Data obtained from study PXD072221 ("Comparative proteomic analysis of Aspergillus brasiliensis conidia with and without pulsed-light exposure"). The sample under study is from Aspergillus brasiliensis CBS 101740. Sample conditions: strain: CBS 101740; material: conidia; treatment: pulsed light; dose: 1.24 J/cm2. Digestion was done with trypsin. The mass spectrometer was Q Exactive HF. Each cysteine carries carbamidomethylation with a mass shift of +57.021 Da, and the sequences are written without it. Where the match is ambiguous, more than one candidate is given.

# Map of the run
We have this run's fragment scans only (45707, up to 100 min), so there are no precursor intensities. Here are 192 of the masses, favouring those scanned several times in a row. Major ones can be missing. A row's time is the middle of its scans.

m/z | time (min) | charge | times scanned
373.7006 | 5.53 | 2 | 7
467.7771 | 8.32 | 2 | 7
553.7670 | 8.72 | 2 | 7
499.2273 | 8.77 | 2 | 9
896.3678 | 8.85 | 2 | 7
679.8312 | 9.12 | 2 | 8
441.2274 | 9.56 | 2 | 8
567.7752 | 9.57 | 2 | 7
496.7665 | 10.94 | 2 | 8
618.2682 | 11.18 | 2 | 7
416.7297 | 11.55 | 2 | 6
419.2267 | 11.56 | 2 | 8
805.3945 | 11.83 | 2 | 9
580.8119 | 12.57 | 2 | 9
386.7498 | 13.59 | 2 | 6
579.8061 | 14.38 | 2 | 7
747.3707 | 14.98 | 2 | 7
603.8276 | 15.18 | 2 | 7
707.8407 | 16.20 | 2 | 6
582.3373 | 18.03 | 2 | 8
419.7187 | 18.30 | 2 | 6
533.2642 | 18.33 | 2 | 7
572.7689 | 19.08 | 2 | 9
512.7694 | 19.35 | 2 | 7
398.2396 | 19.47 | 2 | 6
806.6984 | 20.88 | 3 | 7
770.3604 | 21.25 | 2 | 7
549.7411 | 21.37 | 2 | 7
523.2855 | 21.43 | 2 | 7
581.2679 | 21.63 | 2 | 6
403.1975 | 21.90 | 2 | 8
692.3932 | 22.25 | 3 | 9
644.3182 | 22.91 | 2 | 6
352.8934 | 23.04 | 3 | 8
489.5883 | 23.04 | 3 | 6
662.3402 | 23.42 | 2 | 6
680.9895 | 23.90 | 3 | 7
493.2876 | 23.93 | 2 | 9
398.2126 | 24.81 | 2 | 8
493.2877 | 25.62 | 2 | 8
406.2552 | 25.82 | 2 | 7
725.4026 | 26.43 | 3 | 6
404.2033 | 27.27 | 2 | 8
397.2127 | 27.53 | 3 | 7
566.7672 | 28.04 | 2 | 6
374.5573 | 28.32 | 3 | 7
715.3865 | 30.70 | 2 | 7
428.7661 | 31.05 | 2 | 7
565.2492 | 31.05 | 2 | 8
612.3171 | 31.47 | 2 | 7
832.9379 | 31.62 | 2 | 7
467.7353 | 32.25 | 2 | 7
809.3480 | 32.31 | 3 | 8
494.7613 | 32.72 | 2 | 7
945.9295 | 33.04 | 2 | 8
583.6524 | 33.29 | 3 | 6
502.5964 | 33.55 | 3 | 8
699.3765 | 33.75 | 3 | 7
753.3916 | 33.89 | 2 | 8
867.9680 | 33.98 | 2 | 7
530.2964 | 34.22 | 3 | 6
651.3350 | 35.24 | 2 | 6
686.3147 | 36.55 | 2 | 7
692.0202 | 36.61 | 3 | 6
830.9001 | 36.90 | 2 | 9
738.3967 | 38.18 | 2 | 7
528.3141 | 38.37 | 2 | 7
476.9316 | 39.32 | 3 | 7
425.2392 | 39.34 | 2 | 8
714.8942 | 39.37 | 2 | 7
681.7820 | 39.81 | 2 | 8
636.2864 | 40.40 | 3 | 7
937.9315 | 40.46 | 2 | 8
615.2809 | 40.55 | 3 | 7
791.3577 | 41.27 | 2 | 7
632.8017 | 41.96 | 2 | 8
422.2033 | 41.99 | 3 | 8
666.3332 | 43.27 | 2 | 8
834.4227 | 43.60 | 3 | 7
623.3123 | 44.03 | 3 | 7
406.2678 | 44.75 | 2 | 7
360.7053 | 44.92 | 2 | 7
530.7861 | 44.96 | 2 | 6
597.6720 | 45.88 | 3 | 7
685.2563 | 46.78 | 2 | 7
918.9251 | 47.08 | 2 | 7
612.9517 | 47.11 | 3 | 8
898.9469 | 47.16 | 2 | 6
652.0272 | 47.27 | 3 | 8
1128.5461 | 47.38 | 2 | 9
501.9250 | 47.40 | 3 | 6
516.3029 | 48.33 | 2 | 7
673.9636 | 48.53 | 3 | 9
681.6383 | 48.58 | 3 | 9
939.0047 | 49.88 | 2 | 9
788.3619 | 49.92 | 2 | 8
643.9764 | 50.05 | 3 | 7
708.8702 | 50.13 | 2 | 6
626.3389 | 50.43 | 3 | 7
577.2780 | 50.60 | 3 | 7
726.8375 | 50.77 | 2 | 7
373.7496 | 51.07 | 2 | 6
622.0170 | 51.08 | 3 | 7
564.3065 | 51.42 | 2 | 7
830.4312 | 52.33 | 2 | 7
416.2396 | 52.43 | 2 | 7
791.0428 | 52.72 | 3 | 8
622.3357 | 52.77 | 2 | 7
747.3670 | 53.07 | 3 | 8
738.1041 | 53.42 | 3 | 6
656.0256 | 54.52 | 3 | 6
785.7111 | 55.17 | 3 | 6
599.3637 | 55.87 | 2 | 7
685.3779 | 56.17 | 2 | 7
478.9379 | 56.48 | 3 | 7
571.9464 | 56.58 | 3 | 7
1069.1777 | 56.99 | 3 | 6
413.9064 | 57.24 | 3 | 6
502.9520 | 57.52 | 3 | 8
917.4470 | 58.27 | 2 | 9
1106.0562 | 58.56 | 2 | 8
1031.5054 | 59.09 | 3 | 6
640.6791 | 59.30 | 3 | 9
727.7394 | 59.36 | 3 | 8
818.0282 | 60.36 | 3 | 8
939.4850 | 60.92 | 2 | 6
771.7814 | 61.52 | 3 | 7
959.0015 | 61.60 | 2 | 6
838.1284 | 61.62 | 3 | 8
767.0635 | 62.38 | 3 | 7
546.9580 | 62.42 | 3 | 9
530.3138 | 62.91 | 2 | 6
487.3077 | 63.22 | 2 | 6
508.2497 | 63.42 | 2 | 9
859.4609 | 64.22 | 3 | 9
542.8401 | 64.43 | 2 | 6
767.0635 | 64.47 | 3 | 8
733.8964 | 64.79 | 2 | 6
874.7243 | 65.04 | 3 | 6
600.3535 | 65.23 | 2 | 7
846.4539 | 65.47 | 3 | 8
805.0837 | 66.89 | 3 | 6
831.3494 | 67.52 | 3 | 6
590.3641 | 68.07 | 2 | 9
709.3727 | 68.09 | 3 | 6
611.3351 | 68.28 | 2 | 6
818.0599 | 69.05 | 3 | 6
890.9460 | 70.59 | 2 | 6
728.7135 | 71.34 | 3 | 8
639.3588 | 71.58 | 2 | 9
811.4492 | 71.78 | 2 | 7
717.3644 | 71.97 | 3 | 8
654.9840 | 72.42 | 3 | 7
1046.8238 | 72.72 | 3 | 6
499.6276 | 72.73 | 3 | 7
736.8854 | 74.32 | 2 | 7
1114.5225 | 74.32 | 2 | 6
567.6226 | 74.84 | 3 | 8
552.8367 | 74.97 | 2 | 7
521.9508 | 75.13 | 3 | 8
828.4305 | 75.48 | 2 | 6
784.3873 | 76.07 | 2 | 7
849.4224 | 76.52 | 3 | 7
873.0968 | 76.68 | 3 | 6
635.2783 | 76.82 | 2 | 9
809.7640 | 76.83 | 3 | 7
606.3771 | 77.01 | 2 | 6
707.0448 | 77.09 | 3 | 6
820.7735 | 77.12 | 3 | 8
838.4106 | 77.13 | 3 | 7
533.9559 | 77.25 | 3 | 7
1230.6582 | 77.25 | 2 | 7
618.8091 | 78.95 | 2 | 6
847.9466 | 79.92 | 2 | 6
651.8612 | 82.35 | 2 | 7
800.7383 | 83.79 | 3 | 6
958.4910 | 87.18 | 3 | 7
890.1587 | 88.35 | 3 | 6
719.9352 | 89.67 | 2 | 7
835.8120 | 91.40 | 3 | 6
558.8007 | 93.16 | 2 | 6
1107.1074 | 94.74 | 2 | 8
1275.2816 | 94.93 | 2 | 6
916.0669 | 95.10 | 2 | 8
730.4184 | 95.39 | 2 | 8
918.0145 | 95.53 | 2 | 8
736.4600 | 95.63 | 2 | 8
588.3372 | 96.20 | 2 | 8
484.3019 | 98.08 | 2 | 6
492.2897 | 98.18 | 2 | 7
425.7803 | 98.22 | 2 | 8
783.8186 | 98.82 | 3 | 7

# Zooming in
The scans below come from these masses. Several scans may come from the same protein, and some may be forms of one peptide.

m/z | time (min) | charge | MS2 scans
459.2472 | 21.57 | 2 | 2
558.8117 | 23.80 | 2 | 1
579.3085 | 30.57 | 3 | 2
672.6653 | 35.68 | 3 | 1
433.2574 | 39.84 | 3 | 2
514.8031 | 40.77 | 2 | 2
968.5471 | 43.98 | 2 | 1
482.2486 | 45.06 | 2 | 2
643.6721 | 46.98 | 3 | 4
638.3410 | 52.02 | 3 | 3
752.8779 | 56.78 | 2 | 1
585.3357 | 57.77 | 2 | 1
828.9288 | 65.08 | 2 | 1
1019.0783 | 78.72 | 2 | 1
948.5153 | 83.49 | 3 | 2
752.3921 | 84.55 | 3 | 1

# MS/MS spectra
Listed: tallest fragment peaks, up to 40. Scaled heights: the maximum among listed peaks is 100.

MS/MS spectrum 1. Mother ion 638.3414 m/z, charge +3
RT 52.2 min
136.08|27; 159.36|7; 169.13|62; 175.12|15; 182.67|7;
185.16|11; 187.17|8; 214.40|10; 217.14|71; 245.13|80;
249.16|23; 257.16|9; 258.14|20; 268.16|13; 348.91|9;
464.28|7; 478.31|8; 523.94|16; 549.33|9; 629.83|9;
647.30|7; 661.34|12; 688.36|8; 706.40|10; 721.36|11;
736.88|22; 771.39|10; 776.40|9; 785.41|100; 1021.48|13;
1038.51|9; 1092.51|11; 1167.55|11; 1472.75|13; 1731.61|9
Fragment ions:
661.34,y5
1021.48,y9
1092.51,y10 +A
688.36,y13²⁺ +GLL
1472.75,y14 +P
736.88,y14²⁺
785.41,y15²⁺ +P
523.94,y15³⁺
245.13,b2 +LM
257.16,y2-H2O
258.14,y2-NH3
776.40,y15-H2O²⁺
217.14,a2
268.16,internal PGL
549.33,internal PPGLLA
Top candidate: LMVPPGLLASGTDEEKQK - fairly confident

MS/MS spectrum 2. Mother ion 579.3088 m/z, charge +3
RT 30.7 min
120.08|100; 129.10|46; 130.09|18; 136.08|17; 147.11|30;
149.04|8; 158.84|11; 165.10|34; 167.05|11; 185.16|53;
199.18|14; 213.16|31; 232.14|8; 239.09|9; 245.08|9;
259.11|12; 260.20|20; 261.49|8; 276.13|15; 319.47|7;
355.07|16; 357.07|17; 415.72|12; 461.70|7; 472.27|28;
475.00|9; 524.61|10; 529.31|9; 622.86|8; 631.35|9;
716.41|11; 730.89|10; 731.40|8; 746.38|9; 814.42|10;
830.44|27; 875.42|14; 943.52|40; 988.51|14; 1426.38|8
Fragment ions:
147.11,y1 +K
260.20,y2 +L
746.38,y6
875.42,y7 +E
988.51,y8 +I
622.86,y10²⁺ +KK
730.89,y12²⁺ +TD
276.13,b2 +FQ
129.10,y1-H2O
130.09,y1-NH3
259.11,b2-NH3
120.08,imm F
Top candidate: FQTDKKIEDEEILK - confident

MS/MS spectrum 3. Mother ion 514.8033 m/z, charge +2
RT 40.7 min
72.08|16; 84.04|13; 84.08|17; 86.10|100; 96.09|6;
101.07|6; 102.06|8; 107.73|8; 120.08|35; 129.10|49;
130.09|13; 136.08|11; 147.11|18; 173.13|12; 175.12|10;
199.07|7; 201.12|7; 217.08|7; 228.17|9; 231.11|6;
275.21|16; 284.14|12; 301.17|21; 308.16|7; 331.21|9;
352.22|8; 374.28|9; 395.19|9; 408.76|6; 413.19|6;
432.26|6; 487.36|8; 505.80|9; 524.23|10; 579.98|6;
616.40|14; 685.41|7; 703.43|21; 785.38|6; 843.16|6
Fragment ions:
147.11,y1 +K
275.21,y2 +K
374.28,y3 +V
487.36,y4 +I
616.40,y5 +E
703.43,y6 +S
352.22,y6²⁺
408.76,y7²⁺ +L
129.10,y1-H2O
130.09,y1-NH3
685.41,y6-H2O
308.16,b3-H2O
395.19,b4-H2O
524.23,b5-H2O
84.04,a1
505.80,prec-H2O²⁺
173.13,internal LS-CO
199.07,internal SE-H2O
201.12,internal LS
217.08,internal SE
228.17,internal VK
72.08,imm V
84.08,imm K-NH3
86.10,imm L/I
101.07,imm Q
102.06,imm E
Top candidate: [-17.0265]-QTLSEIVKK - confident

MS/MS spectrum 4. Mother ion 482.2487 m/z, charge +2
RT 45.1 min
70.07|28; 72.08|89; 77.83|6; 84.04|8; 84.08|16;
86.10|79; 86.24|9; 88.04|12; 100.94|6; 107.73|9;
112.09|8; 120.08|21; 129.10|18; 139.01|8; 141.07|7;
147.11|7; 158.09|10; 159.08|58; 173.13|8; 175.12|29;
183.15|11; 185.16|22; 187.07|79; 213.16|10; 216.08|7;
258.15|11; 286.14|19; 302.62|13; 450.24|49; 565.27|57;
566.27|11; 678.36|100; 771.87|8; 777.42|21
Fragment ions:
175.12,y1 +R
450.24,y3 +QF
565.27,y4 +D
678.36,y5 +I
777.42,y6 +V
187.07,b2 +DA
286.14,b3 +V
158.09,y1-NH3
88.04,a1
159.08,a2
258.15,a3
185.16,internal VI-CO
213.16,internal VI
72.08,imm V
84.04,imm Q-NH3
86.10,imm L/I
112.09,imm R-NH3
120.08,imm F
Top candidate: DAVIDQFR - confident

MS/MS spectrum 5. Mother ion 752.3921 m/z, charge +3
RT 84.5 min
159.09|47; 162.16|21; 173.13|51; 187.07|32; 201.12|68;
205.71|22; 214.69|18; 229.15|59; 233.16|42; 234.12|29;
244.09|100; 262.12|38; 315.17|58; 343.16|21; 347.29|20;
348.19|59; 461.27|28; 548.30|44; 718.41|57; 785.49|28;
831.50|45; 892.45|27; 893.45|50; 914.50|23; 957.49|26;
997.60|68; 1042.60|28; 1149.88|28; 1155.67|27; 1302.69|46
Fragment ions:
348.19,y4
461.27,y5 +L
548.30,y6 +S
718.41,y8 +GL
831.50,y9 +L
1302.69,y13
187.07,b2 +GE
244.09,b3 +G
343.16,b4 +V
315.17,a4
159.09,imm W
Top candidate: GEGVPEVGEVWGVELGLSLGSGK - fairly confident

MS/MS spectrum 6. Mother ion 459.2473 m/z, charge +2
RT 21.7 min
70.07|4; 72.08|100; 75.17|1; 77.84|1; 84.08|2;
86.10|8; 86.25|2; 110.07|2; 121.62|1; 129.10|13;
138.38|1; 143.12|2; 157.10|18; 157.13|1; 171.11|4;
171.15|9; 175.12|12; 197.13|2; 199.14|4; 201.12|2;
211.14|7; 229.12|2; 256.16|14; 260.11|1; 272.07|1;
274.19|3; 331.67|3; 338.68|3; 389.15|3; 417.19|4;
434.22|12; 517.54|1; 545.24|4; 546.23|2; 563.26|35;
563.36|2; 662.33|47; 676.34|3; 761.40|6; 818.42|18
Fragment ions:
175.12,y1 +R
274.19,y2 +V
434.22,y3 +C
563.26,y4 +E
662.33,y5 +V
331.67,y5²⁺
761.40,y6 +V
818.42,y7 +G
157.10,b2 +VG
256.16,b3 +V
417.19,y3-NH3
545.24,y4-H2O
546.23,y4-NH3
129.10,a2
171.15,internal VV-CO
199.14,internal VV
201.12,internal VE-CO
229.12,internal VE
260.11,internal CV
389.15,internal VEC
72.08,imm V
Top candidate: VGVVECVR - confident

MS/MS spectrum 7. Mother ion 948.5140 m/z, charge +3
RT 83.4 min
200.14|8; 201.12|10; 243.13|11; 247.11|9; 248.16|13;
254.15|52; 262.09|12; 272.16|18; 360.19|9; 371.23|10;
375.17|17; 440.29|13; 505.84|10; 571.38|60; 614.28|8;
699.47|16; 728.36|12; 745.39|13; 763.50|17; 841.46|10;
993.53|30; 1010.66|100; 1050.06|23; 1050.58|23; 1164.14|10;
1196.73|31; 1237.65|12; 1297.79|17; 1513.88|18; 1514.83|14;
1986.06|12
Fragment ions:
248.16,y2 +TK
571.38,y5 +PLI
699.47,y6 +K
1010.66,y9 +PTL
505.84,y9²⁺
1196.73,y10 +W
1297.79,y11 +T
1513.88,y13 +SE
1986.06,y18
993.53,y18²⁺
1050.06,y19²⁺ +L
272.16,b3 +GTI
371.23,b4 +V
745.39,b7 +M[+15.9949]NL
254.15,b3-H2O
728.36,b7-NH3
841.46,b8-NH3
201.12,internal LS
247.11,internal VM[+15.9949]
262.09,internal M[+15.9949]N
360.19,internal IVM[+15.9949]
375.17,internal M[+15.9949]NL
440.29,internal PTLK
Top candidate: GTIVM[+15.9949]NLLSDAAQSETWPTLKPLITK - fairly confident

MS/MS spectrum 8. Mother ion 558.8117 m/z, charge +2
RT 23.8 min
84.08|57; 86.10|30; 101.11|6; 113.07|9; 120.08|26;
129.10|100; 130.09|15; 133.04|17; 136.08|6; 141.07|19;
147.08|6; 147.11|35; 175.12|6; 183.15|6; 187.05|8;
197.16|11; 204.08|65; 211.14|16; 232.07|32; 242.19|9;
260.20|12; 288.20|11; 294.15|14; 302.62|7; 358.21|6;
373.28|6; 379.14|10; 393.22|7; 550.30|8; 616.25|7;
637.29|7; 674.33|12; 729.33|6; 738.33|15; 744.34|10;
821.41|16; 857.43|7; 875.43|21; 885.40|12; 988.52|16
Compared with scan 2, this peptide measures about 619.30 Da lighter. The peaks in common include scan 2's y1, y2, y7 and y8.
Fragment ions:
147.11,y1 +K
260.20,y2 +L
373.28,y3 +I
875.43,y7
988.52,y8 +I
242.19,b2 +KI
744.34,b6
857.43,b7 +I
129.10,y1-H2O
130.09,y1-NH3
101.11,a1
550.30,prec-NH3²⁺
84.08,imm K-NH3
86.10,imm L/I
Top candidate: KIEDEEILK - confident
Probable co-eluting peptide: CAFTEDVM[+15.9949]K, 2+, precursor 558.74. Ions: b2 232.07, y2 294.15, b3 379.14, y3 393.22, y5 637.29, y6 738.33, y7 885.40

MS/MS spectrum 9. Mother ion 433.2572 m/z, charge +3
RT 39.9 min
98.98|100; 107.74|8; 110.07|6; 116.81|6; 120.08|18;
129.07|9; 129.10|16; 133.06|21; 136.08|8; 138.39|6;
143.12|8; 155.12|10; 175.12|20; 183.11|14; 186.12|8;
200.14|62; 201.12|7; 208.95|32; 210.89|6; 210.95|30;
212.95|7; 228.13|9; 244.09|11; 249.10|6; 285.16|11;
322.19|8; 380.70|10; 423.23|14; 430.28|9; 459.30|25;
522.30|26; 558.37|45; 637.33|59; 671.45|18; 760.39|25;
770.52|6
Fragment ions:
459.30,y4
558.37,y5 +V
671.45,y6 +I
770.52,y7 +V
244.09,b2 +DQ
129.10,y1-H2O
Top candidate: DQGLNVIVGVRK - fairly confident

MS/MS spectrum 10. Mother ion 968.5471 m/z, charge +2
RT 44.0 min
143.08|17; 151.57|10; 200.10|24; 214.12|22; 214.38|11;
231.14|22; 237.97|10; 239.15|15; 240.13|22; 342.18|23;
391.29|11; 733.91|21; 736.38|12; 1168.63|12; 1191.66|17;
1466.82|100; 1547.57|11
Fragment ions:
1466.82,y13
733.91,y13²⁺
143.08,b2 +AA
214.12,b3 +A
342.18,b4 +Q
200.10,internal AQ
Top candidate: AAAQKPPTQAQITQLIEK - tentative

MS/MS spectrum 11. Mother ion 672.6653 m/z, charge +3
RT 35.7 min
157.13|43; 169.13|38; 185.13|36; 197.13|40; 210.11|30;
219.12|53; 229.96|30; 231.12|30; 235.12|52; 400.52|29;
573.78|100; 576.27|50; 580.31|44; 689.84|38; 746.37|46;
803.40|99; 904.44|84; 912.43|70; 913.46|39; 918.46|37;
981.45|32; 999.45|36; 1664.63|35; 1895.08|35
Fragment ions:
576.27,y5
746.37,y7 +GI
803.40,y8 +G
904.44,y9 +T
999.45,b10
981.45,b10-H2O
219.12,a2
Top candidate: M[+15.9949]VAEGHTVASLTGGIEGSQR - fairly confident

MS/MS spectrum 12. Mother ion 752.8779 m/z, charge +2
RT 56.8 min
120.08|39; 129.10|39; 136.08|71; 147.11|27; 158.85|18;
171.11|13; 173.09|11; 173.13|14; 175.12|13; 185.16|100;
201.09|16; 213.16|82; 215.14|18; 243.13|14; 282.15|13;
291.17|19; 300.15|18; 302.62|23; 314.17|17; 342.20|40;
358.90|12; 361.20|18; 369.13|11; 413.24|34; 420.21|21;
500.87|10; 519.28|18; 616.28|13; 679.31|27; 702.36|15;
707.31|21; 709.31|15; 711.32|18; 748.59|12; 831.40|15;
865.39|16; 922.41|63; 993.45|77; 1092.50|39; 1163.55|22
Fragment ions:
147.11,y1 +K
291.17,y3 +GS
420.21,y4 +E
519.28,y5 +V
679.31,y6 +C
865.39,y7 +W
922.41,y8 +G
993.45,y9 +A
1092.50,y10 +V
1163.55,y11 +A
213.16,b2 +VL
342.20,b3 +E
413.24,b4 +A
129.10,y1-H2O
185.16,a2
171.11,internal AV
173.09,internal EA-CO
201.09,internal EA
215.14,internal LE-CO
243.13,internal LE
282.15,internal EAV-H2O
300.15,internal EAV
314.17,internal LEA
Top candidate: VLEAVAGWCVEGSK - confident

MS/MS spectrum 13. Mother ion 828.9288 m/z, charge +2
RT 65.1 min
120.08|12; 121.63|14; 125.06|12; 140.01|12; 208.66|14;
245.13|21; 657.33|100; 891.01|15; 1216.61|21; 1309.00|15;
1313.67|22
Compared with scan 1, this peptide measures about 256.16 Da lighter. The peaks in common include that scan's b2. Moved by the same mass, divided by the ion's charge: scan 1's y14 to 1216.61 (y12 here), y15²⁺ to 657.33 (y13²⁺ here).
Fragment ions:
1216.61,y12
1313.67,y13 +P
657.33,y13²⁺
245.13,b2 +LM
Top candidate: LMVPPGLLASGTDEEK - tentative

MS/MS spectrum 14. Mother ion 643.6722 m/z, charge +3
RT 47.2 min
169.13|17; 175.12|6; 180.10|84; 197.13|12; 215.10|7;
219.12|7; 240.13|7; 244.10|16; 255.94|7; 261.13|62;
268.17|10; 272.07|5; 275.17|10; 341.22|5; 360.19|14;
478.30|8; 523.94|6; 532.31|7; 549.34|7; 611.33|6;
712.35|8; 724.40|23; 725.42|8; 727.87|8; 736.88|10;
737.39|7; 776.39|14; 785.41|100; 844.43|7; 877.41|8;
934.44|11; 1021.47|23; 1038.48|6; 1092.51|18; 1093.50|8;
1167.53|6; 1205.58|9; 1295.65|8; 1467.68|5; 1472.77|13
Compared with scan 1, this peptide measures about 15.99 Da heavier. Recurring here: that scan's y9, y10, y14, y14²⁺, y15²⁺ and y15³⁺. Shifted by that mass: that scan's b2 to 261.13.
Fragment ions:
275.17,y2 +QK
532.31,y4 +EK
776.39,y6 +DE
877.41,y7 +T
934.44,y8 +G
1021.47,y9 +S
1092.51,y10 +A
1205.58,y11 +L
1472.77,y14 +PGL
736.88,y14²⁺
785.41,y15²⁺ +P
523.94,y15³⁺
261.13,b2 +LM[+15.9949]
360.19,b3 +V
611.33,b6 +PPG
724.40,b7 +L
727.87,y14-H2O²⁺
197.13,b2-CH4SO
268.17,internal PGL
478.30,internal PPGLL
549.34,internal PPGLLA
Top candidate: LM[+15.9949]VPPGLLASGTDEEKQK - confident

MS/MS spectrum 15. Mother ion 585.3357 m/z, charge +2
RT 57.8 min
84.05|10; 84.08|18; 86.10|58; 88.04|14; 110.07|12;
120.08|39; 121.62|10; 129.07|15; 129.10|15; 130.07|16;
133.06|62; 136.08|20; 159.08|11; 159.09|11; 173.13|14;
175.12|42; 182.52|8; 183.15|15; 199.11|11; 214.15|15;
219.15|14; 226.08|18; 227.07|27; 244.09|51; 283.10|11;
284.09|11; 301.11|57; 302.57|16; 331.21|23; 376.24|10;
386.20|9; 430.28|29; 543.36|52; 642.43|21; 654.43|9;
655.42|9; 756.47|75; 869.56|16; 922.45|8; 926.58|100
Against scan 9, this peptide measures about 128.09 Da lighter. Recurring here: scan 9's b2. Moved by the same mass: scan 9's y4 to 331.21 (y3 here), y5 to 430.28 (y4 here), y6 to 543.36 (y5 here), y7 to 642.43 (y6 here).
Fragment ions:
175.12,y1 +R
331.21,y3 +GV
430.28,y4 +V
543.36,y5 +I
642.43,y6 +V
756.47,y7 +N
869.56,y8 +L
926.58,y9 +G
244.09,b2 +DQ
301.11,b3 +G
226.08,b2-H2O
227.07,b2-NH3
283.10,b3-H2O
284.09,b3-NH3
88.04,a1
84.05,imm Q-NH3
86.10,imm L/I
Top candidate: DQGLNVIVGVR - confident

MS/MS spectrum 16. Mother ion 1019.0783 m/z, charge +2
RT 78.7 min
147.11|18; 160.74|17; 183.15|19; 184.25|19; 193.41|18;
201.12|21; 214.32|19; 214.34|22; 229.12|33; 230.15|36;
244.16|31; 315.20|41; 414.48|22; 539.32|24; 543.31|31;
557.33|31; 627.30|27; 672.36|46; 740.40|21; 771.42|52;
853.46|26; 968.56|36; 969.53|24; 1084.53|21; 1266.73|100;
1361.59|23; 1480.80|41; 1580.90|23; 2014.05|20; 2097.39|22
Fragment ions:
147.11,y1 +K
244.16,y2 +P
315.20,y3 +A
1266.73,y12
1480.80,y14 +DV
229.12,b2 +DL
557.33,b5 +TKV
672.36,b6 +D
771.42,b7 +V
969.53,b9 +PT
539.32,b5-H2O
853.46,b16-NH3²⁺
201.12,a2
230.15,internal TK
627.30,internal PTDVDV
Top candidate: DLTKVDVPTDVDVILVAPK - confident

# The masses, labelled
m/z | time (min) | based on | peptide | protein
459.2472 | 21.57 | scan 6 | VGVVECVR | Peptidase M24 domain-containing protein (A0A1L9U6A5)
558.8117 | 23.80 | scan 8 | KIEDEEILK | Peptidase M24 domain-containing protein (A0A1L9U6A5)
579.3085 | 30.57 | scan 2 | FQTDKKIEDEEILK | Peptidase M24 domain-containing protein (A0A1L9U6A5)
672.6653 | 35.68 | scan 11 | M[+15.9949]VAEGHTVASLTGGIEGSQR | RNA helicase (A0A1L9U831)
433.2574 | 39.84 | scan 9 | DQGLNVIVGVRK | Ketol-acid reductoisomerase, mitochondrial (A0A1L9UCW8)
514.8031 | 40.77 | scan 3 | [-17.0265]-QTLSEIVKK | Peptidase M24 domain-containing protein (A0A1L9U6A5)
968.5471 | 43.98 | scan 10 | AAAQKPPTQAQITQLIEK (uncertain) | Peptidase M24 domain-containing protein (A0A1L9U6A5), if the peptide is right
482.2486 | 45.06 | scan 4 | DAVIDQFR | RNA helicase (A0A1L9U831)
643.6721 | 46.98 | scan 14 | LM[+15.9949]VPPGLLASGTDEEKQK | Peptidase M24 domain-containing protein (A0A1L9U6A5)
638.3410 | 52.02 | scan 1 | LMVPPGLLASGTDEEKQK | Peptidase M24 domain-containing protein (A0A1L9U6A5)
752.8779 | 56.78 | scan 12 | VLEAVAGWCVEGSK | Peptidase M24 domain-containing protein (A0A1L9U6A5)
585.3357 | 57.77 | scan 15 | DQGLNVIVGVR | Ketol-acid reductoisomerase, mitochondrial (A0A1L9UCW8)
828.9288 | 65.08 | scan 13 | LMVPPGLLASGTDEEK (uncertain) | Peptidase M24 domain-containing protein (A0A1L9U6A5), if the peptide is right
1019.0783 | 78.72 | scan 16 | DLTKVDVPTDVDVILVAPK | Ketol-acid reductoisomerase, mitochondrial (A0A1L9UCW8)
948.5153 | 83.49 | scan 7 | GTIVM[+15.9949]NLLSDAAQSETWPTLKPLITK | Ketol-acid reductoisomerase, mitochondrial (A0A1L9UCW8)
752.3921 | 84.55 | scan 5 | GEGVPEVGEVWGVELGLSLGSGK | Peptidase M24 domain-containing protein (A0A1L9U6A5)

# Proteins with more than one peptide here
- Scans 1, 2, 3, 5, 6, 8, 12 and 14: 7 peptides of Peptidase M24 domain-containing protein (ASPBRDRAFT_210969, A0A1L9U6A5). These scans cover residues 32-45, 161-178, 235-257, 284-292, 311-318 and 364-377 of its 406 residues. Scans 10 and 13 may belong here too.
- Scans 4 and 11: 2 peptides of RNA helicase (ASPBRDRAFT_47350, A0A1L9U831). These scans cover residues 338-365 of its 482 residues.
- Scans 7, 9, 15 and 16: 4 peptides of Ketol-acid reductoisomerase, mitochondrial (ASPBRDRAFT_45871, A0A1L9UCW8). These scans cover residues 103-114, 143-168 and 184-202 of its 401 residues.